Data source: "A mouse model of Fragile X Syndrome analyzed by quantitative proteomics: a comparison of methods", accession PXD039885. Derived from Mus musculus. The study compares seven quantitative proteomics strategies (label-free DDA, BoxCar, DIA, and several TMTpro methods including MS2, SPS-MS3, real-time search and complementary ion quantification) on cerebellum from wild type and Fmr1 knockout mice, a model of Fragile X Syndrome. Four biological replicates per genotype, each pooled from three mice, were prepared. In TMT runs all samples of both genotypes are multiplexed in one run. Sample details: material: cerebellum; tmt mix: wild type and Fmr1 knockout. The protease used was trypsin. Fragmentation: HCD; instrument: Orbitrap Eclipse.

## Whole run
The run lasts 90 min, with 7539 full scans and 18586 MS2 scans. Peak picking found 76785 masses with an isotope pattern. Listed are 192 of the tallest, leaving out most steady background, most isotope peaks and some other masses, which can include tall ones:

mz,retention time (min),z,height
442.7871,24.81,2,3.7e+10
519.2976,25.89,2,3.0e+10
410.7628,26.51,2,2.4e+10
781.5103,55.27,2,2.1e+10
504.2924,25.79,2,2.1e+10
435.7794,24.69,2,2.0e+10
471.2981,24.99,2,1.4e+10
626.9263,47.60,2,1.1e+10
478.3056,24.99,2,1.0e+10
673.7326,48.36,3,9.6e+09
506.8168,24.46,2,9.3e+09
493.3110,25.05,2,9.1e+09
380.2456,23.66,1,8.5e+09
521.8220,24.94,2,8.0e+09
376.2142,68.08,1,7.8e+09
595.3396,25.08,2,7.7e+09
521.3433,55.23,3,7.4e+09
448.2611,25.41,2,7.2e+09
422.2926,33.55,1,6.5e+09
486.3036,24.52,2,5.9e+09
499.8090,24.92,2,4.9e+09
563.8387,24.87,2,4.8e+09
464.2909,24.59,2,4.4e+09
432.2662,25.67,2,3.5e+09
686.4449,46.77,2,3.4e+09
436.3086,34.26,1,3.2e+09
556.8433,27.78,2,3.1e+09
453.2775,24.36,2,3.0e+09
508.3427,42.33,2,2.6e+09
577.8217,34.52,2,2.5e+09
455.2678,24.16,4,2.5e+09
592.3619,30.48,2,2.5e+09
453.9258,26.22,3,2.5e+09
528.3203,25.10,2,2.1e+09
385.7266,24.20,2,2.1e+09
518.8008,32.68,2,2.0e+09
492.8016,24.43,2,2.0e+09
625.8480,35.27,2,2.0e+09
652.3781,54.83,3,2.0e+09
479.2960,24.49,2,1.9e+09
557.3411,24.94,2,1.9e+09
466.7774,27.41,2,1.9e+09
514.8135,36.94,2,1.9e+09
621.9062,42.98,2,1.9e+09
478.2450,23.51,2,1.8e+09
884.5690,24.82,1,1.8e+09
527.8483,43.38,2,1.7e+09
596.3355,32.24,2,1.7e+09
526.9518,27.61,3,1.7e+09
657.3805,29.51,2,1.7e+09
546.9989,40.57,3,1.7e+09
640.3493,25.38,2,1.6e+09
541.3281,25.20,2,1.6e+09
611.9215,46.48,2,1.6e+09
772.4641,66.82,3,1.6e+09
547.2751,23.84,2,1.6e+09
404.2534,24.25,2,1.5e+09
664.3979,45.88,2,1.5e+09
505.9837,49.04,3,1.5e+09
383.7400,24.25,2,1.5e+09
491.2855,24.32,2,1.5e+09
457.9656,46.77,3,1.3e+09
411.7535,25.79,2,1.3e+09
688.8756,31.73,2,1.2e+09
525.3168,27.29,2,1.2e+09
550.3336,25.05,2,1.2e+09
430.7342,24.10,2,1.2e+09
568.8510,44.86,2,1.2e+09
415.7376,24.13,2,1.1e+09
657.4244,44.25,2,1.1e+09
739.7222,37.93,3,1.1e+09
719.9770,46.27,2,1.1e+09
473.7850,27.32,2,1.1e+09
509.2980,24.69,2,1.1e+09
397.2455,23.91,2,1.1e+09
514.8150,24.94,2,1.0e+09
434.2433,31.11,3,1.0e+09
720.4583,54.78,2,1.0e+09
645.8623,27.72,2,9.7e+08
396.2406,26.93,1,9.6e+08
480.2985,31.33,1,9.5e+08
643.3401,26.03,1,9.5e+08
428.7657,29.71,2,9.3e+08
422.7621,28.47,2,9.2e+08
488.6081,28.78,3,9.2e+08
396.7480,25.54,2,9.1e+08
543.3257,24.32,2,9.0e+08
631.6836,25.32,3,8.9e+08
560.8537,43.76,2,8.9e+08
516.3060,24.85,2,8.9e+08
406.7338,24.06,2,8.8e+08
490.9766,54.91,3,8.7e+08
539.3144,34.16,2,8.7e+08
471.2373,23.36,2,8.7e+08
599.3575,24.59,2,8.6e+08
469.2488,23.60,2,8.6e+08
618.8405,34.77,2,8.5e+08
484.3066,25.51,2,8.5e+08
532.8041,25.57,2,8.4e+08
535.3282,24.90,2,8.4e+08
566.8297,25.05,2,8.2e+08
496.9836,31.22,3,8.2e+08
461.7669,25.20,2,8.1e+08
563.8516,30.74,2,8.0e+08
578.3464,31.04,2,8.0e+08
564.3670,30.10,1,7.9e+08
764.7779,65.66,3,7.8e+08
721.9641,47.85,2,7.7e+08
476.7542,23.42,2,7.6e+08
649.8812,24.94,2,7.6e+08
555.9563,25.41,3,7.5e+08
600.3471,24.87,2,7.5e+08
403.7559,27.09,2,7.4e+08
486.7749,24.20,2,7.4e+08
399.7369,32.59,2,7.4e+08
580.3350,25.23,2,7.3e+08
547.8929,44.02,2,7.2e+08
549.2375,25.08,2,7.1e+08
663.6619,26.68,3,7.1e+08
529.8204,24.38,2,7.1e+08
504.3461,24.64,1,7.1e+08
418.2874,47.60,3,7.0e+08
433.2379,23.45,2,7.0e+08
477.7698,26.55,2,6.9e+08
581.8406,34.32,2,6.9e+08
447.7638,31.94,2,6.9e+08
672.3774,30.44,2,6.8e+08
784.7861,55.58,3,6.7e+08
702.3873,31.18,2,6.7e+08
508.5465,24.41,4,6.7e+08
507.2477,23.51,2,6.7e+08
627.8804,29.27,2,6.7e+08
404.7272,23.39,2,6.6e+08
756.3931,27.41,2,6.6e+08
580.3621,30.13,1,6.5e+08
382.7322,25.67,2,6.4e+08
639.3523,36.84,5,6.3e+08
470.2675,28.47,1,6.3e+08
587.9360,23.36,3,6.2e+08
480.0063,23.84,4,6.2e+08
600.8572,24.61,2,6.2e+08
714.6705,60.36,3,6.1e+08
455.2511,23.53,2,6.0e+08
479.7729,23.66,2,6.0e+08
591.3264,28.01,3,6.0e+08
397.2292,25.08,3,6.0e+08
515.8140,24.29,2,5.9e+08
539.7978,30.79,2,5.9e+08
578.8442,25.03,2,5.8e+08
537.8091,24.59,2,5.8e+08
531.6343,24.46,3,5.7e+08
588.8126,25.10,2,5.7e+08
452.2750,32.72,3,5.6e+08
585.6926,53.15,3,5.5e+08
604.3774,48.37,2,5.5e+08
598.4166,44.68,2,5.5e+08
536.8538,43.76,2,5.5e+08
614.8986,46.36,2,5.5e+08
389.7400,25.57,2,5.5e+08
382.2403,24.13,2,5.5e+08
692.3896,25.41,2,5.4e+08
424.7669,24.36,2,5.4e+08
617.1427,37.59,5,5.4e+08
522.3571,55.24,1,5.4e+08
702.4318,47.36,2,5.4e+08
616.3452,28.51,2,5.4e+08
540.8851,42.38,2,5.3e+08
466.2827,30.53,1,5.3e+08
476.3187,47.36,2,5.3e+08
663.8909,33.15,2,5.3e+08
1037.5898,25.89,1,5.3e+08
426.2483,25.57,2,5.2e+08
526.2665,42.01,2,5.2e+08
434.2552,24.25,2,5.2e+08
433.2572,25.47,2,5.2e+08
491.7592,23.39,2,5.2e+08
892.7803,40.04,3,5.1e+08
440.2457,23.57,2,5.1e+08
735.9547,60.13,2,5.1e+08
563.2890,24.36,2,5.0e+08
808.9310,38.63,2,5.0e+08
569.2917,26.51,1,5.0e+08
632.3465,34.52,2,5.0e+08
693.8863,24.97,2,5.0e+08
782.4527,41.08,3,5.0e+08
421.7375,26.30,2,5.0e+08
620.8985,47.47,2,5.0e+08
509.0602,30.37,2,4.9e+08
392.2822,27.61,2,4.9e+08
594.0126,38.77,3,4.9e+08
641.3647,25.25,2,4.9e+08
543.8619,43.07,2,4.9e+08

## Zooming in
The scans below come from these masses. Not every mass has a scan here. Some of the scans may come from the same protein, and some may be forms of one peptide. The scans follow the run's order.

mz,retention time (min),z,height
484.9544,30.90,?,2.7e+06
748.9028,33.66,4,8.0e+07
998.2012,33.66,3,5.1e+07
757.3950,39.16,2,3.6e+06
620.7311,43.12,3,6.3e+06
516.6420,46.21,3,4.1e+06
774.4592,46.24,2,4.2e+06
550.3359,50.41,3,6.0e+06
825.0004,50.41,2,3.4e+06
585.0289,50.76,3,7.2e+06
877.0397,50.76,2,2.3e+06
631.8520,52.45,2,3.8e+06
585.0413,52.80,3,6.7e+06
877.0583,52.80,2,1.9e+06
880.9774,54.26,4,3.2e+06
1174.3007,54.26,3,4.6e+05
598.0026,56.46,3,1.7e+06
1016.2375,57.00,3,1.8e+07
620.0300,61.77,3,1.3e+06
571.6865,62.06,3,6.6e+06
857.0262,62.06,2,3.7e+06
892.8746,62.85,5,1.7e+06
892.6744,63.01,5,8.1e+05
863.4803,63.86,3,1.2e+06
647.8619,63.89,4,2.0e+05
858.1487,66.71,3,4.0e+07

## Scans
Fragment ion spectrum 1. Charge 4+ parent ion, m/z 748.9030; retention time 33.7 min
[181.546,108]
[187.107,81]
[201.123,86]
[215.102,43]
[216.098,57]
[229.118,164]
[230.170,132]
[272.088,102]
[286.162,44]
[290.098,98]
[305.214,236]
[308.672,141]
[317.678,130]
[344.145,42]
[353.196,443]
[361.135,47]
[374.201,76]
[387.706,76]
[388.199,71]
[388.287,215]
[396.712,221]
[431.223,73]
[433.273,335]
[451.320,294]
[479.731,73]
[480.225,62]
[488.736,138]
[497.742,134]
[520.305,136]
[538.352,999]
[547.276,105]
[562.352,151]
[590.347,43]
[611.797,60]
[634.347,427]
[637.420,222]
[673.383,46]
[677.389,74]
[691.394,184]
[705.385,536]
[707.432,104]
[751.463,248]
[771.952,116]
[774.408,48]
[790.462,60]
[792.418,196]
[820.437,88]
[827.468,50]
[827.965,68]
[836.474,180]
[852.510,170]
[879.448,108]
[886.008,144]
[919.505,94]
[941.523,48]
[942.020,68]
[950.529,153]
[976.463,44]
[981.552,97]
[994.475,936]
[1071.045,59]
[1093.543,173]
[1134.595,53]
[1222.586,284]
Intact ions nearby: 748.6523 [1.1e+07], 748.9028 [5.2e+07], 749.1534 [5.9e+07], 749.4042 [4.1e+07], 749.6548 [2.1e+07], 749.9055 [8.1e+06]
Likeliest peptide: (tmtpro)-QSNASSDVEVEEK(tmtpro)ETNVSK(tmtpro) (99%)
Source protein: PC4 and SFRS1-interacting protein (Psip1, Q99JF8)
Fragment assignments:
[181.546,108] ?
[187.107,81] int. VS
[201.123,86] int. VE-CO
[215.102,43] int. DV
[216.098,57] int. TN
[229.118,164] int. VE
[230.170,132] ?
[272.088,102] int. SSD-H2O
[286.162,44] ?
[290.098,98] int. SSD
[305.214,236] cleaved tag
[308.672,141] ?
[317.678,130] ?
[344.145,42] int. DVE
[353.196,443] ?
[361.135,47] int. ASSD
[374.201,76] ?
[387.706,76] ?
[388.199,71] ?
[388.287,215] ?
[396.712,221] ?
[431.223,73] ?
[433.273,335] b1
[451.320,294] y1
[479.731,73] ?
[480.225,62] ?
[488.736,138] ?
[497.742,134] ?
[520.305,136] b2
[538.352,999] y2
[547.276,105] ?
[562.352,151] int. EK(tmtpro)
[590.347,43] ?
[611.797,60] ?
[634.347,427] b3
[637.420,222] y3
[673.383,46] int. EEK(tmtpro)-H2O
[677.389,74] a4
[691.394,184] int. EEK(tmtpro)
[705.385,536] b4
[707.432,104] y7++
[751.463,248] y4
[771.952,116] y8++
[774.408,48] b5-H2O
[790.462,60] int. VEEK(tmtpro)
[792.418,196] b5
[820.437,88] int. EEK(tmtpro)E
[827.468,50] y9-H2O++
[827.965,68] y9-NH3++
[836.474,180] y9++
[852.510,170] y5
[879.448,108] b6
[886.008,144] y10++
[919.505,94] ?
[941.523,48] y11-H2O++
[942.020,68] y11-NH3++
[950.529,153] y11++
[976.463,44] b7-H2O
[981.552,97] y6
[994.475,936] b7
[1071.045,59] b14++
[1093.543,173] b8
[1134.595,53] ?
[1222.586,284] b9

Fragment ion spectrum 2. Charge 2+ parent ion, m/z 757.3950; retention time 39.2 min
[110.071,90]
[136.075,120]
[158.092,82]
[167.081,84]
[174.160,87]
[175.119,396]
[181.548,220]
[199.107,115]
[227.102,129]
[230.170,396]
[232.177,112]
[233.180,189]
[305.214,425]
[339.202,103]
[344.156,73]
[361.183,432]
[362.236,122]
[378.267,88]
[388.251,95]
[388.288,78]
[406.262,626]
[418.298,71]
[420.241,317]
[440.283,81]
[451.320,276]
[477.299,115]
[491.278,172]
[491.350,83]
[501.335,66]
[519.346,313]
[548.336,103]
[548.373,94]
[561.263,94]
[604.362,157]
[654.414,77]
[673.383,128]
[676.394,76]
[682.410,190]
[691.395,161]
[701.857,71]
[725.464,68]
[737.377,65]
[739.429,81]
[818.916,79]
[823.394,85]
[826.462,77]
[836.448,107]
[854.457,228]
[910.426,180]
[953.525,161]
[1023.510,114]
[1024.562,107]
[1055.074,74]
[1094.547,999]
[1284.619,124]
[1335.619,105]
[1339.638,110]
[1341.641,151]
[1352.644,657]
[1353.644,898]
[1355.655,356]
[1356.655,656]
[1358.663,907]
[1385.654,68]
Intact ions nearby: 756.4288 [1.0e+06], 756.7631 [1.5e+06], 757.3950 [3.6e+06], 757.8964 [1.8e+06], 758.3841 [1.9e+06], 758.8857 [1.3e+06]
Likeliest peptide: (tmtpro)-DAISYVAEGER (99%)
Source protein: Sodium/hydrogen exchanger 3 (Slc9a3, G3X939)
Fragment assignments:
[110.071,90] ?
[136.075,120] Y immonium
[158.092,82] y1-NH3
[167.081,84] ?
[174.160,87] ?
[175.119,396] y1
[181.548,220] ?
[199.107,115] ?
[227.102,129] ?
[230.170,396] ?
[232.177,112] ?
[233.180,189] ?
[305.214,425] cleaved tag
[339.202,103] ?
[344.156,73] y3-NH3
[361.183,432] y3
[362.236,122] ?
[378.267,88] ?
[388.251,95] ?
[388.288,78] ?
[406.262,626] ?
[418.298,71] ?
[420.241,317] b1
[440.283,81] ?
[451.320,276] ?
[477.299,115] ?
[491.278,172] b2
[491.350,83] ?
[501.335,66] ?
[519.346,313] ?
[548.336,103] ?
[548.373,94] ?
[561.263,94] y5
[604.362,157] b3
[654.414,77] ?
[673.383,128] b4-H2O
[676.394,76] ?
[682.410,190] ?
[691.395,161] b4
[701.857,71] ?
[725.464,68] ?
[737.377,65] ?
[739.429,81] ?
[818.916,79] ?
[823.394,85] y7
[826.462,77] a5
[836.448,107] b5-H2O
[854.457,228] b5
[910.426,180] y8
[953.525,161] b6
[1023.510,114] y9
[1024.562,107] b7
[1055.074,74] ?
[1094.547,999] y10
[1284.619,124] ?
[1335.619,105] ?
[1339.638,110] ?
[1341.641,151] ?
[1352.644,657] ?
[1353.644,898] ?
[1355.655,356] ?
[1356.655,656] ?
[1358.663,907] ?
[1385.654,68] ?

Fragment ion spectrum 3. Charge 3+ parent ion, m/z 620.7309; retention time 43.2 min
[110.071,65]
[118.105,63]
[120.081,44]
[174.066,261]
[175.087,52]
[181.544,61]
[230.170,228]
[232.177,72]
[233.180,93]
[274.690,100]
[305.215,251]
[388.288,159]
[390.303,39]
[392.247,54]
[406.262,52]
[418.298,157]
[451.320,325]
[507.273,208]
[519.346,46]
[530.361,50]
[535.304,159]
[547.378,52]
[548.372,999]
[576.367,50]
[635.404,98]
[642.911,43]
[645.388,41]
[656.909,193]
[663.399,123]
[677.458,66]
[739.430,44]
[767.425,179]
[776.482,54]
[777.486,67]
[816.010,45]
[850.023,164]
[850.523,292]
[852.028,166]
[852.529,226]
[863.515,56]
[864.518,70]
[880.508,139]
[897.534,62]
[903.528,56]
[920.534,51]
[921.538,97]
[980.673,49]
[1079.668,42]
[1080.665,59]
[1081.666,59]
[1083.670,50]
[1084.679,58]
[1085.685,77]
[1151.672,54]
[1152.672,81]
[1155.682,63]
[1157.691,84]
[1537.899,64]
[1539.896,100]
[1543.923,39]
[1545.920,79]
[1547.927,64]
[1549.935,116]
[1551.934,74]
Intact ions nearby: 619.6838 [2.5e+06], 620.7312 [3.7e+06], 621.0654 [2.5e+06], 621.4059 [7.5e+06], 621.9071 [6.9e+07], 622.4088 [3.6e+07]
Likeliest peptide: (tmtpro)-SDLFLK(tmtpro)PK(tmtpro) (99%)
Source protein: Regulator of G-protein signaling 10 (Rgs10, Q9CQE5)
Fragment assignments:
[110.071,65] ?
[118.105,63] ?
[120.081,44] F immonium
[174.066,261] ?
[175.087,52] ?
[181.544,61] ?
[230.170,228] ?
[232.177,72] ?
[233.180,93] ?
[274.690,100] y2++
[305.215,251] cleaved tag
[388.288,159] ?
[390.303,39] ?
[392.247,54] b1
[406.262,52] ?
[418.298,157] ?
[451.320,325] y1
[507.273,208] b2
[519.346,46] ?
[530.361,50] y2-H2O
[535.304,159] ?
[547.378,52] y4++
[548.372,999] y2
[576.367,50] ?
[635.404,98] ?
[642.911,43] ?
[645.388,41] ?
[656.909,193] b6++
[663.399,123] ?
[677.458,66] y6++
[739.430,44] a4
[767.425,179] b4
[776.482,54] ?
[777.486,67] ?
[816.010,45] ?
[850.023,164] ?
[850.523,292] ?
[852.028,166] ?
[852.529,226] ?
[863.515,56] ?
[864.518,70] ?
[880.508,139] b5
[897.534,62] ?
[903.528,56] ?
[920.534,51] ?
[921.538,97] ?
[980.673,49] y3
[1079.668,42] ?
[1080.665,59] ?
[1081.666,59] ?
[1083.670,50] ?
[1084.679,58] ?
[1085.685,77] ?
[1151.672,54] ?
[1152.672,81] ?
[1155.682,63] ?
[1157.691,84] ?
[1537.899,64] ?
[1539.896,100] ?
[1543.923,39] ?
[1545.920,79] ?
[1547.927,64] ?
[1549.935,116] ?
[1551.934,74] ?

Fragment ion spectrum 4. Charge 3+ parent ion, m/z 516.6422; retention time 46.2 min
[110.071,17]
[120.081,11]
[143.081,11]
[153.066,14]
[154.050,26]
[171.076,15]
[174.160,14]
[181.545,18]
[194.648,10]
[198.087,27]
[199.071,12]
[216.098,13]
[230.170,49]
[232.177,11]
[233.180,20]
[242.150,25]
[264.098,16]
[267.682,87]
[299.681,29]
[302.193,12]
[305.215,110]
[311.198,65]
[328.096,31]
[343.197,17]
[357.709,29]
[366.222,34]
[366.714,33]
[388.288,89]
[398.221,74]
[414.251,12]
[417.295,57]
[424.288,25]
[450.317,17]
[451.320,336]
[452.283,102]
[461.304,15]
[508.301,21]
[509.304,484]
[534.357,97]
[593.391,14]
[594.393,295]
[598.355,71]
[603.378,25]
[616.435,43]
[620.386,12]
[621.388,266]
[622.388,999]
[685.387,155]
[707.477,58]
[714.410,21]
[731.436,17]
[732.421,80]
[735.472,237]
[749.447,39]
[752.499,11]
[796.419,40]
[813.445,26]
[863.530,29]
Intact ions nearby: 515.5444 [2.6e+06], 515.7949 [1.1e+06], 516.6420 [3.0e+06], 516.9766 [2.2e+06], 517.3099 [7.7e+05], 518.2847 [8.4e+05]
Likeliest peptide: (tmtpro)-FGLIQSM(ox)K(tmtpro) (99%)
Source protein: IST1 homolog (Ist1, Q9CX00)
Fragment assignments:
[110.071,17] ?
[120.081,11] F immonium
[143.081,11] ?
[153.066,14] ?
[154.050,26] ?
[171.076,15] ?
[174.160,14] ?
[181.545,18] ?
[194.648,10] ?
[198.087,27] int. QS-H2O
[199.071,12] ?
[216.098,13] int. QS
[230.170,49] ?
[232.177,11] ?
[233.180,20] ?
[242.150,25] int. IQ
[264.098,16] ?
[267.682,87] y2-CH4SO++
[299.681,29] y2++
[302.193,12] ?
[305.215,110] cleaved tag
[311.198,65] y3-CH4SO++
[328.096,31] ?
[343.197,17] y3++
[357.709,29] ?
[366.222,34] ?
[366.714,33] ?
[388.288,89] ?
[398.221,74] y4-H2O++
[414.251,12] ?
[417.295,57] ?
[424.288,25] a1
[450.317,17] ?
[451.320,336] y1
[452.283,102] b1
[461.304,15] ?
[508.301,21] ?
[509.304,484] b2
[534.357,97] y2-CH4SO
[593.391,14] ?
[594.393,295] a3
[598.355,71] y2
[603.378,25] ?
[616.435,43] ?
[620.386,12] ?
[621.388,266] y3-CH4SO
[622.388,999] b3
[685.387,155] y3
[707.477,58] a4
[714.410,21] ?
[731.436,17] ?
[732.421,80] ?
[735.472,237] b4
[749.447,39] y4-CH4SO
[752.499,11] ?
[796.419,40] y4-NH3
[813.445,26] y4
[863.530,29] b5

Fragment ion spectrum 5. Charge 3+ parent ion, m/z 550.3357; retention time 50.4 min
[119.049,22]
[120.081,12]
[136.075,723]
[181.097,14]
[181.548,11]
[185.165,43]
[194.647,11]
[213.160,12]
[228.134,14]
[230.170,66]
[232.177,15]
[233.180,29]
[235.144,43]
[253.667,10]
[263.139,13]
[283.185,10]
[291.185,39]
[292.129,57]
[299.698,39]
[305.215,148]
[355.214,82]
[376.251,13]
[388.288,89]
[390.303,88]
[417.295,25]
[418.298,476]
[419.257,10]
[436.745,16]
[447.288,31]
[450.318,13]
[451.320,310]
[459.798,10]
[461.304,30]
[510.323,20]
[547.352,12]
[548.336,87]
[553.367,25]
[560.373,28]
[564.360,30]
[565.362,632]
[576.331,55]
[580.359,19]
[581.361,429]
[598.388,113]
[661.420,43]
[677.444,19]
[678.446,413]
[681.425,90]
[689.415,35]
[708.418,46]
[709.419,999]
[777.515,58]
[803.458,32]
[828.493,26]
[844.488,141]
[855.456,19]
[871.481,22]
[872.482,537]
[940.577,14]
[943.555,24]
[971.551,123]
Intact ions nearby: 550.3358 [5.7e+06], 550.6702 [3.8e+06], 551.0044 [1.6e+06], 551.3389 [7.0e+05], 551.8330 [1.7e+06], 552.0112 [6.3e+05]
Likeliest peptide: (tmtpro)-IYQYVINK(tmtpro) (99%)
Source protein: CTP synthase 1 (Ctps1, P70698)
Fragment assignments:
[119.049,22] ?
[120.081,12] ?
[136.075,723] Y immonium
[181.097,14] ?
[181.548,11] ?
[185.165,43] int. VI-CO
[194.647,11] ?
[213.160,12] int. VI
[228.134,14] int. IN
[230.170,66] ?
[232.177,15] ?
[233.180,29] ?
[235.144,43] int. YV-CO
[253.667,10] ?
[263.139,13] int. YV
[283.185,10] y2++
[291.185,39] ?
[292.129,57] int. YQ
[299.698,39] ?
[305.215,148] cleaved tag
[355.214,82] ?
[376.251,13] ?
[388.288,89] ?
[390.303,88] a1
[417.295,25] ?
[418.298,476] b1
[419.257,10] ?
[436.745,16] ?
[447.288,31] ?
[450.318,13] ?
[451.320,310] y1
[459.798,10] ?
[461.304,30] ?
[510.323,20] ?
[547.352,12] y2-H2O
[548.336,87] y2-NH3
[553.367,25] a2
[560.373,28] ?
[564.360,30] ?
[565.362,632] y2
[576.331,55] ?
[580.359,19] ?
[581.361,429] b2
[598.388,113] ?
[661.420,43] y3-NH3
[677.444,19] ?
[678.446,413] y3
[681.425,90] a3
[689.415,35] ?
[708.418,46] ?
[709.419,999] b3
[777.515,58] y4
[803.458,32] ?
[828.493,26] ?
[844.488,141] a4
[855.456,19] b4-NH3
[871.481,22] ?
[872.482,537] b4
[940.577,14] y5
[943.555,24] a5
[971.551,123] b5

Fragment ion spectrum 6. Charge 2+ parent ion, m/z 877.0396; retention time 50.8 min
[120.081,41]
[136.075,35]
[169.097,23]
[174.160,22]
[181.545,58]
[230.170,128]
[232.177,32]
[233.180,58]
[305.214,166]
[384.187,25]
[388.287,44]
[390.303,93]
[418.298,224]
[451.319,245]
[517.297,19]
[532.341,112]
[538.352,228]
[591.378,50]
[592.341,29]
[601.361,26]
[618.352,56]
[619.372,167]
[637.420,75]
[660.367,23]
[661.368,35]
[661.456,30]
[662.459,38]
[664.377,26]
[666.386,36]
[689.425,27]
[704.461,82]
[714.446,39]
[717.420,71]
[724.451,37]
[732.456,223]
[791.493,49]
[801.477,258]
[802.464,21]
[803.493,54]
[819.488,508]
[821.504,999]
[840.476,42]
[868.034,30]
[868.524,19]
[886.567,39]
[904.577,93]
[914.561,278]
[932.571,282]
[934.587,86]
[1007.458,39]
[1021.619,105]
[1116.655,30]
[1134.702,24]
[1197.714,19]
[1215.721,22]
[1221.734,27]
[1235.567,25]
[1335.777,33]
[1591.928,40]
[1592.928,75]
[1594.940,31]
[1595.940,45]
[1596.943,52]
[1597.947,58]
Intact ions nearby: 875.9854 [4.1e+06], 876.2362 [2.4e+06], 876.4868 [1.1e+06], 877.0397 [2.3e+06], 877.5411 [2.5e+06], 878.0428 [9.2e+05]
Likeliest peptide: (tmtpro)-LNSLSIPSVSK(tmtpro) (99%)
Source protein: Guided entry of tail-anchored proteins factor CAMLG (Camlg, P49070)
Fragment assignments:
[120.081,41] ?
[136.075,35] ?
[169.097,23] ?
[174.160,22] ?
[181.545,58] ?
[230.170,128] ?
[232.177,32] ?
[233.180,58] ?
[305.214,166] cleaved tag
[384.187,25] ?
[388.287,44] ?
[390.303,93] a1
[418.298,224] b1
[451.319,245] y1
[517.297,19] ?
[532.341,112] b2
[538.352,228] y2
[591.378,50] a3
[592.341,29] ?
[601.361,26] b3-H2O
[618.352,56] ?
[619.372,167] b3
[637.420,75] y3
[660.367,23] ?
[661.368,35] ?
[661.456,30] ?
[662.459,38] ?
[664.377,26] ?
[666.386,36] ?
[689.425,27] ?
[704.461,82] a4
[714.446,39] b4-H2O
[717.420,71] ?
[724.451,37] y4
[732.456,223] b4
[791.493,49] a5
[801.477,258] b5-H2O
[802.464,21] b5-NH3
[803.493,54] y5-H2O
[819.488,508] b5
[821.504,999] y5
[840.476,42] ?
[868.034,30] prec-H2O++
[868.524,19] prec-NH3++
[886.567,39] ?
[904.577,93] a6
[914.561,278] b6-H2O
[932.571,282] b6
[934.587,86] y6
[1007.458,39] ?
[1021.619,105] y7
[1116.655,30] b8
[1134.702,24] y8
[1197.714,19] b9-H2O
[1215.721,22] b9
[1221.734,27] y9
[1235.567,25] ?
[1335.777,33] y10
[1591.928,40] ?
[1592.928,75] ?
[1594.940,31] ?
[1595.940,45] ?
[1596.943,52] ?
[1597.947,58] ?

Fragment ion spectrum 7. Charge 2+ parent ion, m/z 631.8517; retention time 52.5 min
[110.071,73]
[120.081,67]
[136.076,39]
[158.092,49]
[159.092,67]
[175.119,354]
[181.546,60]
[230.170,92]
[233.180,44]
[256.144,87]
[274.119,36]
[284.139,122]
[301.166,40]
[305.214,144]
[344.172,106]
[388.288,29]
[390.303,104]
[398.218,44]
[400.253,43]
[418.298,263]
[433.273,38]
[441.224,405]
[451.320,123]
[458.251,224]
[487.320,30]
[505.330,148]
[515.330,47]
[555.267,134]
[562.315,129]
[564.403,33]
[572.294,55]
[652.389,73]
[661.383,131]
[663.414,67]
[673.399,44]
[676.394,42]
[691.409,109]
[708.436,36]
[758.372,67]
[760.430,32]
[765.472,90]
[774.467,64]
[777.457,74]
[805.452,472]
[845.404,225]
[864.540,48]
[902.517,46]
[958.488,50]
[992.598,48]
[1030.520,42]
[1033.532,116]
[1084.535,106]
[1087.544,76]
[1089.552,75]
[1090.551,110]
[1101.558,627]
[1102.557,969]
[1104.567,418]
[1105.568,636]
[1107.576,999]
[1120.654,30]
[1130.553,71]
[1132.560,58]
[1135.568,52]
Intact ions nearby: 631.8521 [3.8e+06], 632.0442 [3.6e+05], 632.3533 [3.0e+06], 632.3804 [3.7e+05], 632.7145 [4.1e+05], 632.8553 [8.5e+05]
Likeliest peptide: (tmtpro)-ISWNPWR (99%)
Source protein: Proline-rich transmembrane protein 3 (Prrt3, Q6PE13)
Fragment assignments:
[110.071,73] ?
[120.081,67] ?
[136.076,39] ?
[158.092,49] y1-NH3
[159.092,67] W immonium
[175.119,354] y1
[181.546,60] ?
[230.170,92] ?
[233.180,44] ?
[256.144,87] ?
[274.119,36] ?
[284.139,122] ?
[301.166,40] ?
[305.214,144] cleaved tag
[344.172,106] y2-NH3
[388.288,29] ?
[390.303,104] a1
[398.218,44] ?
[400.253,43] ?
[418.298,263] b1
[433.273,38] ?
[441.224,405] y3-NH3
[451.320,123] ?
[458.251,224] y3
[487.320,30] b2-H2O
[505.330,148] b2
[515.330,47] ?
[555.267,134] y4-NH3
[562.315,129] ?
[564.403,33] ?
[572.294,55] y4
[652.389,73] ?
[661.383,131] ?
[663.414,67] a3
[673.399,44] b3-H2O
[676.394,42] ?
[691.409,109] b3
[708.436,36] ?
[758.372,67] y5
[760.430,32] ?
[765.472,90] ?
[774.467,64] ?
[777.457,74] a4
[805.452,472] b4
[845.404,225] y6
[864.540,48] ?
[902.517,46] ?
[958.488,50] ?
[992.598,48] ?
[1030.520,42] ?
[1033.532,116] ?
[1084.535,106] ?
[1087.544,76] ?
[1089.552,75] ?
[1090.551,110] ?
[1101.558,627] ?
[1102.557,969] ?
[1104.567,418] ?
[1105.568,636] ?
[1107.576,999] ?
[1120.654,30] ?
[1130.553,71] ?
[1132.560,58] ?
[1135.568,52] ?

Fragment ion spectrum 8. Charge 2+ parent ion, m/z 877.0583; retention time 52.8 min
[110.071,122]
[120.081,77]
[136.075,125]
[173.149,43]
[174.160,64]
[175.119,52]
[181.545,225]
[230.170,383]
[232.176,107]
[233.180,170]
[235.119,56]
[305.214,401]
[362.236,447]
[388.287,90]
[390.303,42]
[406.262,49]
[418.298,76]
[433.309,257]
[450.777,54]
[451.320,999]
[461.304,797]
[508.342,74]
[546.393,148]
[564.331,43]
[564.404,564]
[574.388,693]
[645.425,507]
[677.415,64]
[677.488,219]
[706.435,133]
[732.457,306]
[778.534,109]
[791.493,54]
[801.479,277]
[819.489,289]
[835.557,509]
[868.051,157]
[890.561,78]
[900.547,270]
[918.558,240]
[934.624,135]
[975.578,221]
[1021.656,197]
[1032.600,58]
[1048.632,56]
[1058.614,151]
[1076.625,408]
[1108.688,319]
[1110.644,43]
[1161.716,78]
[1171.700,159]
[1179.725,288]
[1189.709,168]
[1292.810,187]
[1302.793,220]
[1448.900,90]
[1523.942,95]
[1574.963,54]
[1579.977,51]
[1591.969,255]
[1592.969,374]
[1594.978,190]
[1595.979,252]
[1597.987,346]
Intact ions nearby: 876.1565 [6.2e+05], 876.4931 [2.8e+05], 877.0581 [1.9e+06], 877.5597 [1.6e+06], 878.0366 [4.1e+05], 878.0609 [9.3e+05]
Likeliest peptide: (tmtpro)-GVIASSVGTILK(tmtpro) (99%)
Source protein: CTP synthase 1 (Ctps1, P70698)
Fragment assignments:
[110.071,122] ?
[120.081,77] ?
[136.075,125] ?
[173.149,43] ?
[174.160,64] ?
[175.119,52] ?
[181.545,225] ?
[230.170,383] ?
[232.176,107] ?
[233.180,170] ?
[235.119,56] ?
[305.214,401] cleaved tag
[362.236,447] b1
[388.287,90] ?
[390.303,42] ?
[406.262,49] ?
[418.298,76] ?
[433.309,257] a2
[450.777,54] ?
[451.320,999] y1
[461.304,797] b2
[508.342,74] ?
[546.393,148] a3
[564.331,43] ?
[564.404,564] y2
[574.388,693] b3
[645.425,507] b4
[677.415,64] ?
[677.488,219] y3
[706.435,133] ?
[732.457,306] b5
[778.534,109] y4
[791.493,54] a6
[801.479,277] b6-H2O
[819.489,289] b6
[835.557,509] y5
[868.051,157] prec-H2O++
[890.561,78] a7
[900.547,270] b7-H2O
[918.558,240] b7
[934.624,135] y6
[975.578,221] b8
[1021.656,197] y7
[1032.600,58] ?
[1048.632,56] a9
[1058.614,151] b9-H2O
[1076.625,408] b9
[1108.688,319] y8
[1110.644,43] ?
[1161.716,78] y9-H2O
[1171.700,159] b10-H2O
[1179.725,288] y9
[1189.709,168] b10
[1292.810,187] y10
[1302.793,220] b11
[1448.900,90] ?
[1523.942,95] ?
[1574.963,54] ?
[1579.977,51] ?
[1591.969,255] ?
[1592.969,374] ?
[1594.978,190] ?
[1595.979,252] ?
[1597.987,346] ?

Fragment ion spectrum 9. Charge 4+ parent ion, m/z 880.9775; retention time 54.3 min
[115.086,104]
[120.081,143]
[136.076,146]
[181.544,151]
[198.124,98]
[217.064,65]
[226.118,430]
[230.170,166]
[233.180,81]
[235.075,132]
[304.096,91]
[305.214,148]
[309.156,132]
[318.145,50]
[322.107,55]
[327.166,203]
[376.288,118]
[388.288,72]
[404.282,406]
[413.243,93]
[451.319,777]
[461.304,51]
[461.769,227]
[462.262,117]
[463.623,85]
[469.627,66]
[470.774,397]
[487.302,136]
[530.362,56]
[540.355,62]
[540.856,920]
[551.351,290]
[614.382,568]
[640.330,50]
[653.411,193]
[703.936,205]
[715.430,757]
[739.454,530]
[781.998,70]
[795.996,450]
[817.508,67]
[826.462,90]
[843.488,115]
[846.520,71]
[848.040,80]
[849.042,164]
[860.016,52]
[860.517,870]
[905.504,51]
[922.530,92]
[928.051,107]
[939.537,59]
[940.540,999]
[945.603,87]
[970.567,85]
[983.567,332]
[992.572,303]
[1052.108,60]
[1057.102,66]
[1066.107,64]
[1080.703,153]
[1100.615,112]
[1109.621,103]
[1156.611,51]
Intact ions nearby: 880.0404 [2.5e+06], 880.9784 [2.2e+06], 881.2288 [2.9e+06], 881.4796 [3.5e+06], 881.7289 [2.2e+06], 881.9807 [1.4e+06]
Likeliest peptide: (tmtpro)-VFPK(tmtpro)PQTALEYTFSM(ox)SEPQTYK(tmtpro) (99%)
Source protein: Sodium/potassium-transporting ATPase subunit beta-3 (Atp1b3, P97370)
Fragment assignments:
[115.086,104] ?
[120.081,143] F immonium
[136.076,146] Y immonium
[181.544,151] ?
[198.124,98] int. PQ-CO
[217.064,65] int. SM(ox)-H2O
[226.118,430] int. PQ
[230.170,166] ?
[233.180,81] ?
[235.075,132] int. SM(ox)
[304.096,91] int. SM(ox)S-H2O
[305.214,148] cleaved tag
[309.156,132] int. PQT-H2O
[318.145,50] ?
[322.107,55] int. SM(ox)S
[327.166,203] int. PQT
[376.288,118] a1
[388.288,72] ?
[404.282,406] b1
[413.243,93] y4-H2O++
[451.319,777] y1
[461.304,51] ?
[461.769,227] y5-H2O++
[462.262,117] y5-NH3++
[463.623,85] ?
[469.627,66] ?
[470.774,397] y5++
[487.302,136] ?
[530.362,56] int. PK(tmtpro)
[540.355,62] ?
[540.856,920] b4++
[551.351,290] b2
[614.382,568] y2
[640.330,50] int. PQTALE
[653.411,193] b6++
[703.936,205] b7++
[715.430,757] y3
[739.454,530] b8++
[781.998,70] ?
[795.996,450] b9++
[817.508,67] ?
[826.462,90] y4-NH3
[843.488,115] y4
[846.520,71] ?
[848.040,80] ?
[849.042,164] ?
[860.016,52] ?
[860.517,870] b10++
[905.504,51] ?
[922.530,92] y5-H2O
[928.051,107] ?
[939.537,59] ?
[940.540,999] y5
[945.603,87] ?
[970.567,85] ?
[983.567,332] b12-H2O++
[992.572,303] b12++
[1052.108,60] ?
[1057.102,66] b13-H2O++
[1066.107,64] b13++
[1080.703,153] b4
[1100.615,112] b14-H2O++
[1109.621,103] b14++
[1156.611,51] y7

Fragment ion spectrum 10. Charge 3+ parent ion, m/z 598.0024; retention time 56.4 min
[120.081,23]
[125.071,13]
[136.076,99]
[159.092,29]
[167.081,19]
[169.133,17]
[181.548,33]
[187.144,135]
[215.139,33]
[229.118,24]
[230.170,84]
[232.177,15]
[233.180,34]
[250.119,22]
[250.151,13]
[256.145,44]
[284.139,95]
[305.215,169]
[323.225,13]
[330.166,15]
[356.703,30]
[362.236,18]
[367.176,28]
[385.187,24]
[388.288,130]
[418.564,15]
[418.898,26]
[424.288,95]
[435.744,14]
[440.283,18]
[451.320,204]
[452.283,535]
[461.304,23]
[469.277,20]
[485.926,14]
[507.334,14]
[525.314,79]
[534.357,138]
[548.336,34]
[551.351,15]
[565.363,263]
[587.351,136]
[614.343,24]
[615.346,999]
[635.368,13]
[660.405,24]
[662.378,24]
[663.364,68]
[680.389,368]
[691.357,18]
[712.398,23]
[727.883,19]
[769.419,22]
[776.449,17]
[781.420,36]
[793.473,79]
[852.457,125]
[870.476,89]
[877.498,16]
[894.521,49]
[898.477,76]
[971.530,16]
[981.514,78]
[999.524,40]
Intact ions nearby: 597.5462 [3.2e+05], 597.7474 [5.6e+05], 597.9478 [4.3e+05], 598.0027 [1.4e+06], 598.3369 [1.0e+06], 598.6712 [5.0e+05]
Likeliest peptide: (tmtpro)-FYPWTIDNK(tmtpro) (99%)
Source protein: Alpha- and gamma-adaptin-binding protein p34 (Aagab, Q8R2R3)
Fragment assignments:
[120.081,23] F immonium
[125.071,13] ?
[136.076,99] Y immonium
[159.092,29] W immonium
[167.081,19] ?
[169.133,17] ?
[181.548,33] ?
[187.144,135] int. TI-CO
[215.139,33] int. TI
[229.118,24] int. ID
[230.170,84] ?
[232.177,15] ?
[233.180,34] ?
[250.119,22] ?
[250.151,13] ?
[256.145,44] int. PW-CO
[284.139,95] int. PW
[305.215,169] cleaved tag
[323.225,13] ?
[330.166,15] int. TID
[356.703,30] ?
[362.236,18] ?
[367.176,28] int. PWT-H2O
[385.187,24] int. PWT
[388.288,130] ?
[418.564,15] ?
[418.898,26] ?
[424.288,95] a1
[435.744,14] ?
[440.283,18] ?
[451.320,204] y1
[452.283,535] b1
[461.304,23] ?
[469.277,20] ?
[485.926,14] ?
[507.334,14] ?
[525.314,79] ?
[534.357,138] ?
[548.336,34] y2-NH3
[551.351,15] ?
[565.363,263] y2
[587.351,136] a2
[614.343,24] ?
[615.346,999] b2
[635.368,13] ?
[660.405,24] ?
[662.378,24] y3-H2O
[663.364,68] y3-NH3
[680.389,368] y3
[691.357,18] ?
[712.398,23] b3
[727.883,19] ?
[769.419,22] ?
[776.449,17] y4-NH3
[781.420,36] ?
[793.473,79] y4
[852.457,125] ?
[870.476,89] ?
[877.498,16] y5-NH3
[894.521,49] y5
[898.477,76] b4
[971.530,16] a5
[981.514,78] b5-H2O
[999.524,40] b5

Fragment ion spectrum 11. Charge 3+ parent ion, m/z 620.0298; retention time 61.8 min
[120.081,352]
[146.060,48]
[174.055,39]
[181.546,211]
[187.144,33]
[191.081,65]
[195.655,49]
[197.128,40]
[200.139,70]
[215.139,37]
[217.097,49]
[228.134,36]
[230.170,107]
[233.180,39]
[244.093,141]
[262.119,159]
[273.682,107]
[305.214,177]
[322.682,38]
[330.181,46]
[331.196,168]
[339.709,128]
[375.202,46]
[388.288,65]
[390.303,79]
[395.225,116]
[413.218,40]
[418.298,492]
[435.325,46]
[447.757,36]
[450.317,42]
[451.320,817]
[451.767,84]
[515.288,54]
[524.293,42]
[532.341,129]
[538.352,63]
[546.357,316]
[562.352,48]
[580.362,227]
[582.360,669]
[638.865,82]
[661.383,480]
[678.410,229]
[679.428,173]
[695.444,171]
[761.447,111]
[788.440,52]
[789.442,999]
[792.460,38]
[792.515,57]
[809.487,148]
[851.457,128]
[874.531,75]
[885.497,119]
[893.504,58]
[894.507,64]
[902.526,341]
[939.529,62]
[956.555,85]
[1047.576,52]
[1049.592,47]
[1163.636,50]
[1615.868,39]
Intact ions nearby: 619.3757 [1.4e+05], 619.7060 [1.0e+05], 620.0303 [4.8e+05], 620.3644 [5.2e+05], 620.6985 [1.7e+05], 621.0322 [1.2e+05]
Likeliest peptide: (tmtpro)-LQDQIFNLMK(tmtpro) (99%)
Source protein: Regulator of G-protein signaling 10 (Rgs10, Q9CQE5)
Fragment assignments:
[120.081,352] F immonium
[146.060,48] ?
[174.055,39] ?
[181.546,211] ?
[187.144,33] ?
[191.081,65] ?
[195.655,49] ?
[197.128,40] ?
[200.139,70] int. NL-CO
[215.139,37] ?
[217.097,49] ?
[228.134,36] int. NL
[230.170,107] ?
[233.180,39] ?
[244.093,141] int. QD
[262.119,159] int. FN
[273.682,107] ?
[305.214,177] cleaved tag
[322.682,38] ?
[330.181,46] ?
[331.196,168] ?
[339.709,128] y3-NH3++
[375.202,46] int. IFN
[388.288,65] ?
[390.303,79] a1
[395.225,116] ?
[413.218,40] ?
[418.298,492] b1
[435.325,46] ?
[447.757,36] ?
[450.317,42] ?
[451.320,817] y1
[451.767,84] ?
[515.288,54] ?
[524.293,42] ?
[532.341,129] ?
[538.352,63] ?
[546.357,316] b2
[562.352,48] ?
[580.362,227] ?
[582.360,669] y2
[638.865,82] ?
[661.383,480] b3
[678.410,229] ?
[679.428,173] ?
[695.444,171] y3
[761.447,111] a4
[788.440,52] ?
[789.442,999] b4
[792.460,38] y4-NH3
[792.515,57] ?
[809.487,148] y4
[851.457,128] ?
[874.531,75] a5
[885.497,119] b5-NH3
[893.504,58] ?
[894.507,64] ?
[902.526,341] b5
[939.529,62] y5-NH3
[956.555,85] y5
[1047.576,52] ?
[1049.592,47] b6
[1163.636,50] b7
[1615.868,39] ?

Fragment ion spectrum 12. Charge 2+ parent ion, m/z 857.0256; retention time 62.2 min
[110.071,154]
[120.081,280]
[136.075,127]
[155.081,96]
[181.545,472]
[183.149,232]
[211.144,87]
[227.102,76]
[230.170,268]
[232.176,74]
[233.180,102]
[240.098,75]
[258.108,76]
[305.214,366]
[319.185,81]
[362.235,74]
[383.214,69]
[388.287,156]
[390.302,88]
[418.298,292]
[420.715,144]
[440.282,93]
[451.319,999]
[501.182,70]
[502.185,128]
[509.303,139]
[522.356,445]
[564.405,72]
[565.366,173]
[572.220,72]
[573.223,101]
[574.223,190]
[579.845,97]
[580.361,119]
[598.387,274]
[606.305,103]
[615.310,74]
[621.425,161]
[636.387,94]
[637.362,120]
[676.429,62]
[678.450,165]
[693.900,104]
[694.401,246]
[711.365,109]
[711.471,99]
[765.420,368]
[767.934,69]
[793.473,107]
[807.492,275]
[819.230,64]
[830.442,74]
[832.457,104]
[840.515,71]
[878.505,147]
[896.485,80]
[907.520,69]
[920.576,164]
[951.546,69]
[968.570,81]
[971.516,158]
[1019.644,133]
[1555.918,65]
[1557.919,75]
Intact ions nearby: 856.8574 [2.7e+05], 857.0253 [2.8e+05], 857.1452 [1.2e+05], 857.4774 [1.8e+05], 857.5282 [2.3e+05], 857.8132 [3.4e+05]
Likeliest peptide: (tmtpro)-LFLEIVNEK(tmtpro) (99%)
Source protein: Monoacylglycerol lipase ABHD6 (Abhd6, Q8R2Y0)
Fragment assignments:
[110.071,154] ?
[120.081,280] F immonium
[136.075,127] ?
[155.081,96] ?
[181.545,472] ?
[183.149,232] ?
[211.144,87] ?
[227.102,76] ?
[230.170,268] ?
[232.176,74] ?
[233.180,102] ?
[240.098,75] ?
[258.108,76] ?
[305.214,366] cleaved tag
[319.185,81] ?
[362.235,74] ?
[383.214,69] ?
[388.287,156] ?
[390.302,88] a1
[418.298,292] b1
[420.715,144] ?
[440.282,93] ?
[451.319,999] y1
[501.182,70] ?
[502.185,128] ?
[509.303,139] ?
[522.356,445] ?
[564.405,72] ?
[565.366,173] b2
[572.220,72] ?
[573.223,101] ?
[574.223,190] ?
[579.845,97] ?
[580.361,119] y2
[598.387,274] ?
[606.305,103] ?
[615.310,74] ?
[621.425,161] ?
[636.387,94] ?
[637.362,120] ?
[676.429,62] ?
[678.450,165] b3
[693.900,104] ?
[694.401,246] y3
[711.365,109] ?
[711.471,99] ?
[765.420,368] ?
[767.934,69] ?
[793.473,107] y4
[807.492,275] b4
[819.230,64] ?
[830.442,74] ?
[832.457,104] ?
[840.515,71] ?
[878.505,147] ?
[896.485,80] ?
[907.520,69] ?
[920.576,164] b5
[951.546,69] ?
[968.570,81] ?
[971.516,158] ?
[1019.644,133] b6
[1555.918,65] ?
[1557.919,75] ?

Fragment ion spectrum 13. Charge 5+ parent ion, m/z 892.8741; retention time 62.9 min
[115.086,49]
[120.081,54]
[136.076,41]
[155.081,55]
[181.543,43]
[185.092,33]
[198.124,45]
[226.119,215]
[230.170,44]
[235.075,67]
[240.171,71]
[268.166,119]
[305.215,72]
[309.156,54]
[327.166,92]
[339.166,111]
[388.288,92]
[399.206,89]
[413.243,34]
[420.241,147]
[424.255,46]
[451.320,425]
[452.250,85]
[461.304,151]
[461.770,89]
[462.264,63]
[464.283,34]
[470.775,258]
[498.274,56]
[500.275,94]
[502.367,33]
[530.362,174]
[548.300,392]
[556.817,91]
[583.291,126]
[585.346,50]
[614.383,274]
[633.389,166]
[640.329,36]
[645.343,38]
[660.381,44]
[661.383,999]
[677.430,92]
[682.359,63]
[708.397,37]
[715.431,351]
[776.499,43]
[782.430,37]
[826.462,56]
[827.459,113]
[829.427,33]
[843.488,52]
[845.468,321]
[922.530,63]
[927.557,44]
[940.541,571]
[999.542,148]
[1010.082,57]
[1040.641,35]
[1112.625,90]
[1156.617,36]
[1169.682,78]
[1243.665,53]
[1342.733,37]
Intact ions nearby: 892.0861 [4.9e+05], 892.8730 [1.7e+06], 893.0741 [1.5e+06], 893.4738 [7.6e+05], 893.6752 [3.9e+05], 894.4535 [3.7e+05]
Likeliest peptide: (tmtpro)-DQIPSPGLMVFPK(tmtpro)PQTALEYTFSM(ox)SEPQTYK(tmtpro) isolated at M+1 (98%)
Source protein: Sodium/potassium-transporting ATPase subunit beta-3 (Atp1b3, P97370)
Fragment assignments:
[115.086,49] ?
[120.081,54] F immonium
[136.076,41] Y immonium
[155.081,55] int. PG
[181.543,43] ?
[185.092,33] int. PS
[198.124,45] int. PQ-CO
[226.119,215] int. PQ
[230.170,44] ?
[235.075,67] int. SM(ox)
[240.171,71] ?
[268.166,119] int. PGL
[305.215,72] cleaved tag
[309.156,54] int. PQT-H2O
[327.166,92] int. PQT
[339.166,111] int. PSPG
[388.288,92] ?
[399.206,89] int. PGLM
[413.243,34] y4-H2O++
[420.241,147] b1
[424.255,46] ?
[451.320,425] y1
[452.250,85] int. PSPGL
[461.304,151] ?
[461.770,89] y5-H2O++
[462.264,63] y5-NH3++
[464.283,34] ?
[470.775,258] y5++
[498.274,56] int. PGLMV
[500.275,94] ?
[502.367,33] int. PK(tmtpro)-CO
[530.362,174] int. PK(tmtpro)
[548.300,392] b2
[556.817,91] ?
[583.291,126] int. PSPGLM
[585.346,50] ?
[614.383,274] y2
[633.389,166] a3
[640.329,36] int. PQTALE
[645.343,38] int. PGLMVF
[660.381,44] ?
[661.383,999] b3
[677.430,92] int. FPK(tmtpro)
[682.359,63] ?
[708.397,37] ?
[715.431,351] y3
[776.499,43] int. VFPK(tmtpro)
[782.430,37] ?
[826.462,56] y4-NH3
[827.459,113] b5-H2O
[829.427,33] ?
[843.488,52] y4
[845.468,321] b5
[922.530,63] y5-H2O
[927.557,44] int. PK(tmtpro)PQTA
[940.541,571] y5
[999.542,148] b7
[1010.082,57] b13++
[1040.641,35] ?
[1112.625,90] b8
[1156.617,36] y7
[1169.682,78] ?
[1243.665,53] b9
[1342.733,37] b10

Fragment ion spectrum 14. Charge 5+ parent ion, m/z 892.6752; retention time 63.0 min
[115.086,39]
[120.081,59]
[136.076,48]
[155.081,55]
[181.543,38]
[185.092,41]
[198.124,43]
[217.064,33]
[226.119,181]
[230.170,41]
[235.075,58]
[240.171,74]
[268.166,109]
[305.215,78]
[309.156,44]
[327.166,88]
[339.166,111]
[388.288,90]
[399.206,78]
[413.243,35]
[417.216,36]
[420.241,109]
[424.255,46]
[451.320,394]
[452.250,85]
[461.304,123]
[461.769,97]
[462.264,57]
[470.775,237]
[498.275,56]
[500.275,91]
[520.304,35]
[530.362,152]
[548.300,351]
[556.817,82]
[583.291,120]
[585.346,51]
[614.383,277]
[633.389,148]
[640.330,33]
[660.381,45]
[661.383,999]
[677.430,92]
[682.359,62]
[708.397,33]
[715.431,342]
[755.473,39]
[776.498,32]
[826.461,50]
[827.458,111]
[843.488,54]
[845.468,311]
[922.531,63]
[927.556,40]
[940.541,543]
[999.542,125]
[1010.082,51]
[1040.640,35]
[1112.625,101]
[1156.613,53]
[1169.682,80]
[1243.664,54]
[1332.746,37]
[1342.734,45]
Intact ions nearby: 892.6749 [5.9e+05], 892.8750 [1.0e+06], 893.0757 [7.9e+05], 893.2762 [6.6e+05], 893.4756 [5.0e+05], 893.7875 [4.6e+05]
Relative to scan 9, this peptide measures about 938.46 Da heavier. Shared peaks include that scan's y1, y2, y3, y4, y5, y5++ and y7. Shifted by that mass, divided by the ion's charge: that scan's b1 to 1342.73 (b10 here), b4++ to 1010.08 (b13++ here).
Likeliest peptide: (tmtpro)-DQIPSPGLMVFPK(tmtpro)PQTALEYTFSM(ox)SEPQTYK(tmtpro) (99%)
Source protein: Sodium/potassium-transporting ATPase subunit beta-3 (Atp1b3, P97370)
Fragment assignments:
[115.086,39] ?
[120.081,59] F immonium
[136.076,48] Y immonium
[155.081,55] int. PG
[181.543,38] ?
[185.092,41] int. PS
[198.124,43] int. PQ-CO
[217.064,33] int. SM(ox)-H2O
[226.119,181] int. PQ
[230.170,41] ?
[235.075,58] int. SM(ox)
[240.171,74] ?
[268.166,109] int. PGL
[305.215,78] cleaved tag
[309.156,44] int. PQT-H2O
[327.166,88] int. PQT
[339.166,111] int. PSPG
[388.288,90] ?
[399.206,78] int. PGLM
[413.243,35] y4-H2O++
[417.216,36] ?
[420.241,109] b1
[424.255,46] ?
[451.320,394] y1
[452.250,85] int. PSPGL
[461.304,123] ?
[461.769,97] y5-H2O++
[462.264,57] y5-NH3++
[470.775,237] y5++
[498.275,56] int. PGLMV
[500.275,91] ?
[520.304,35] a2
[530.362,152] int. PK(tmtpro)
[548.300,351] b2
[556.817,82] ?
[583.291,120] int. PSPGLM
[585.346,51] ?
[614.383,277] y2
[633.389,148] a3
[640.330,33] int. PQTALE
[660.381,45] ?
[661.383,999] b3
[677.430,92] int. FPK(tmtpro)
[682.359,62] ?
[708.397,33] ?
[715.431,342] y3
[755.473,39] int. PK(tmtpro)PQ
[776.498,32] int. VFPK(tmtpro)
[826.461,50] y4-NH3
[827.458,111] b5-H2O
[843.488,54] y4
[845.468,311] b5
[922.531,63] y5-H2O
[927.556,40] int. PK(tmtpro)PQTA
[940.541,543] y5
[999.542,125] b7
[1010.082,51] b13++
[1040.640,35] ?
[1112.625,101] b8
[1156.613,53] y7
[1169.682,80] ?
[1243.664,54] b9
[1332.746,37] ?
[1342.734,45] b10

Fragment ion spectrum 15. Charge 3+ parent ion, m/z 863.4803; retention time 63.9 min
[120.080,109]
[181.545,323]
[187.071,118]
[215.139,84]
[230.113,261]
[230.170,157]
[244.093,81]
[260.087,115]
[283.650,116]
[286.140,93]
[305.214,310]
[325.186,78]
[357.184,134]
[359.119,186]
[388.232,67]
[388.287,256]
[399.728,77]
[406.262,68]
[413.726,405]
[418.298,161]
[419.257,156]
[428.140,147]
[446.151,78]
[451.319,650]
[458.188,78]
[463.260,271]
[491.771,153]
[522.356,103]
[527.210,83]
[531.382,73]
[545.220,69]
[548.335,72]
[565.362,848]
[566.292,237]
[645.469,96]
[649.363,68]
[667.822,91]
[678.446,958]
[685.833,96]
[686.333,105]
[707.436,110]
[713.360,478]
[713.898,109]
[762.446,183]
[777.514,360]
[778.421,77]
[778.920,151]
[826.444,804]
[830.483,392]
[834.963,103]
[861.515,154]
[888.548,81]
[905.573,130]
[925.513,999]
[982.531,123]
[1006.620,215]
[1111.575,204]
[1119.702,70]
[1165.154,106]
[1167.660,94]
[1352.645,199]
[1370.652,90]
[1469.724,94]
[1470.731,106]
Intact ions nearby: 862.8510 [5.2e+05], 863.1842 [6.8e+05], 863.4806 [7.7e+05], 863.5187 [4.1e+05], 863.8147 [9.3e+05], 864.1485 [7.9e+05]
Likeliest peptide: (tmtpro)-NM(ox)FLVGEGDSVITQVLNK(tmtpro) (99%)
Source protein: PC4 and SFRS1-interacting protein (Psip1, Q99JF8)
Fragment assignments:
[120.080,109] F immonium
[181.545,323] ?
[187.071,118] int. GE
[215.139,84] int. IT
[230.113,261] int. TQ
[230.170,157] ?
[244.093,81] int. GEG
[260.087,115] int. GDS
[283.650,116] ?
[286.140,93] int. VGE
[305.214,310] cleaved tag
[325.186,78] ?
[357.184,134] ?
[359.119,186] int. GEGD
[388.232,67] ?
[388.287,256] ?
[399.728,77] ?
[406.262,68] ?
[413.726,405] ?
[418.298,161] ?
[419.257,156] b1
[428.140,147] ?
[446.151,78] ?
[451.319,650] y1
[458.188,78] ?
[463.260,271] ?
[491.771,153] ?
[522.356,103] ?
[527.210,83] ?
[531.382,73] ?
[545.220,69] ?
[548.335,72] y2-NH3
[565.362,848] y2
[566.292,237] b2
[645.469,96] ?
[649.363,68] b3-CH4SO
[667.822,91] ?
[678.446,958] y3
[685.833,96] ?
[686.333,105] ?
[707.436,110] ?
[713.360,478] b3
[713.898,109] ?
[762.446,183] b4-CH4SO
[777.514,360] y4
[778.421,77] ?
[778.920,151] ?
[826.444,804] b4
[830.483,392] ?
[834.963,103] ?
[861.515,154] b5-CH4SO
[888.548,81] y5-NH3
[905.573,130] y5
[925.513,999] b5
[982.531,123] b6
[1006.620,215] y6
[1111.575,204] b7
[1119.702,70] y7
[1165.154,106] ?
[1167.660,94] ?
[1352.645,199] b10-H2O
[1370.652,90] b10
[1469.724,94] b11
[1470.731,106] b11 isotope

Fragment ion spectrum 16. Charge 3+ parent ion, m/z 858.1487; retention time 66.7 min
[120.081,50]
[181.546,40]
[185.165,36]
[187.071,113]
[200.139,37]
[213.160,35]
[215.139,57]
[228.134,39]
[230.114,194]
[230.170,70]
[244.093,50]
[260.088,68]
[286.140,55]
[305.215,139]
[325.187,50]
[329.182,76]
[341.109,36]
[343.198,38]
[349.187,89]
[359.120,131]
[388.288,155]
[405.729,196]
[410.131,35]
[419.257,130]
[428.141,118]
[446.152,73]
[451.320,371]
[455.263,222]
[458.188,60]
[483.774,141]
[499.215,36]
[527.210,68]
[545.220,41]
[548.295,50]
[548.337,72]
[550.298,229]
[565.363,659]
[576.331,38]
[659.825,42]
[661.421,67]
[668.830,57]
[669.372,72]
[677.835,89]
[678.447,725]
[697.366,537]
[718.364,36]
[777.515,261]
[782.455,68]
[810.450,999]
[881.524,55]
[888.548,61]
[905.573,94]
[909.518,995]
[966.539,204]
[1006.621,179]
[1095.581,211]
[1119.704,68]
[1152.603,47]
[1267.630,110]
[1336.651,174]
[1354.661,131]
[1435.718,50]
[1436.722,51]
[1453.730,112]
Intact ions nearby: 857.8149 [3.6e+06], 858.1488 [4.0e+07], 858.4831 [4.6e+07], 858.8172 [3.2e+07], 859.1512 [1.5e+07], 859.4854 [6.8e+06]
Relative to scan 15, this peptide measures about 15.99 Da lighter. Shared peaks include that scan's b1, y1, y2, y3, y4, y5, y6 and y7. Shifted by that mass: scan 15's b2 to 550.30, b3 to 697.37, b4 to 810.45, b5 to 909.52, b6 to 966.54.
Likeliest peptide: (tmtpro)-NMFLVGEGDSVITQVLNK(tmtpro) (99%)
Source protein: PC4 and SFRS1-interacting protein (Psip1, Q99JF8)
Fragment assignments:
[120.081,50] F immonium
[181.546,40] ?
[185.165,36] int. LV-CO
[187.071,113] int. GE
[200.139,37] int. QV-CO
[213.160,35] int. LV
[215.139,57] int. IT
[228.134,39] int. QV
[230.114,194] int. TQ
[230.170,70] ?
[244.093,50] int. GEG
[260.088,68] int. GDS
[286.140,55] int. VGE
[305.215,139] cleaved tag
[325.187,50] int. ITQ-H2O
[329.182,76] int. TQV
[341.109,36] ?
[343.198,38] int. ITQ
[349.187,89] ?
[359.120,131] int. GEGD
[388.288,155] ?
[405.729,196] ?
[410.131,35] ?
[419.257,130] b1
[428.141,118] ?
[446.152,73] ?
[451.320,371] y1
[455.263,222] int. QVLN
[458.188,60] ?
[483.774,141] ?
[499.215,36] ?
[527.210,68] ?
[545.220,41] ?
[548.295,50] ?
[548.337,72] y2-NH3
[550.298,229] b2
[565.363,659] y2
[576.331,38] ?
[659.825,42] ?
[661.421,67] y3-NH3
[668.830,57] ?
[669.372,72] a3
[677.835,89] ?
[678.447,725] y3
[697.366,537] b3
[718.364,36] ?
[777.515,261] y4
[782.455,68] a4
[810.450,999] b4
[881.524,55] a5
[888.548,61] y5-NH3
[905.573,94] y5
[909.518,995] b5
[966.539,204] b6
[1006.621,179] y6
[1095.581,211] b7
[1119.704,68] y7
[1152.603,47] b8
[1267.630,110] b9
[1336.651,174] b10-H2O
[1354.661,131] b10
[1435.718,50] b11-H2O
[1436.722,51] b11-H2O isotope
[1453.730,112] b11

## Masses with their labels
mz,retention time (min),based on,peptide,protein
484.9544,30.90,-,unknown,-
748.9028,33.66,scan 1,(tmtpro)-QSNASSDVEVEEK(tmtpro)ETNVSK(tmtpro),Psip1
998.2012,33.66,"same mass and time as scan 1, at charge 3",(tmtpro)-QSNASSDVEVEEK(tmtpro)ETNVSK(tmtpro),Psip1
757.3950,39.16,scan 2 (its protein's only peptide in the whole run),(tmtpro)-DAISYVAEGER,Slc9a3 (rests on one peptide)
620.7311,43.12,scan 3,(tmtpro)-SDLFLK(tmtpro)PK(tmtpro),Rgs10
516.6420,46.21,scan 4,(tmtpro)-FGLIQSM(ox)K(tmtpro),Ist1
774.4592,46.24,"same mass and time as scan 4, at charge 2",(tmtpro)-FGLIQSM(ox)K(tmtpro),Ist1
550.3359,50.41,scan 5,(tmtpro)-IYQYVINK(tmtpro),Ctps1
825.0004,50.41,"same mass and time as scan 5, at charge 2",(tmtpro)-IYQYVINK(tmtpro),Ctps1
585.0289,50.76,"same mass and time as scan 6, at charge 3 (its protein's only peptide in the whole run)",(tmtpro)-LNSLSIPSVSK(tmtpro),Camlg (rests on one peptide)
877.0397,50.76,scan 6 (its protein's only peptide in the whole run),(tmtpro)-LNSLSIPSVSK(tmtpro),Camlg (rests on one peptide)
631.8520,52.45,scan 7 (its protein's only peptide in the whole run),(tmtpro)-ISWNPWR,Prrt3 (rests on one peptide)
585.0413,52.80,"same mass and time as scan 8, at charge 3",(tmtpro)-GVIASSVGTILK(tmtpro),Ctps1
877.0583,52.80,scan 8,(tmtpro)-GVIASSVGTILK(tmtpro),Ctps1
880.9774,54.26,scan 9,(tmtpro)-VFPK(tmtpro)PQTALEYTFSM(ox)SEPQTYK(tmtpro),Atp1b3
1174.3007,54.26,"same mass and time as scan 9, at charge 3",(tmtpro)-VFPK(tmtpro)PQTALEYTFSM(ox)SEPQTYK(tmtpro),Atp1b3
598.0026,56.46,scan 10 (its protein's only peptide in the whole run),(tmtpro)-FYPWTIDNK(tmtpro),Aagab (rests on one peptide)
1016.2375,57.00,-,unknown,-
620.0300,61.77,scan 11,(tmtpro)-LQDQIFNLMK(tmtpro),Rgs10
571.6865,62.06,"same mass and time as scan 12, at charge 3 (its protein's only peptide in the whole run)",(tmtpro)-LFLEIVNEK(tmtpro),Abhd6 (rests on one peptide)
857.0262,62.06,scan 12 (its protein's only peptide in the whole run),(tmtpro)-LFLEIVNEK(tmtpro),Abhd6 (rests on one peptide)
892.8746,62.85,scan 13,(tmtpro)-DQIPSPGLMVFPK(tmtpro)PQTALEYTFSM(ox)SEPQTYK(tmtpro) isolated at M+1,Atp1b3
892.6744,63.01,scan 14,(tmtpro)-DQIPSPGLMVFPK(tmtpro)PQTALEYTFSM(ox)SEPQTYK(tmtpro),Atp1b3
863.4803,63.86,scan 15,(tmtpro)-NM(ox)FLVGEGDSVITQVLNK(tmtpro),Psip1
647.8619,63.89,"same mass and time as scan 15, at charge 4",(tmtpro)-NM(ox)FLVGEGDSVITQVLNK(tmtpro),Psip1
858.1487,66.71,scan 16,(tmtpro)-NMFLVGEGDSVITQVLNK(tmtpro),Psip1

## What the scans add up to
- Scans 1, 15 and 16: 2 peptides of PC4 and SFRS1-interacting protein (Psip1, Q99JF8). These scans cover residues 101-119 and 423-440 of its 528 residues.
- Scans 3 and 11: 2 peptides of Regulator of G-protein signaling 10 (Rgs10, Q9CQE5). These scans cover residues 130-139 and 149-156 of its 181 residues.
- Scans 5 and 8: 2 peptides of CTP synthase 1 (Ctps1, P70698). These scans cover residues 17-28 and 93-100 of its 591 residues.
- Scans 9, 13 and 14: 2 peptides of Sodium/potassium-transporting ATPase subunit beta-3 (Atp1b3, P97370). These scans cover residues 74-104 of its 278 residues.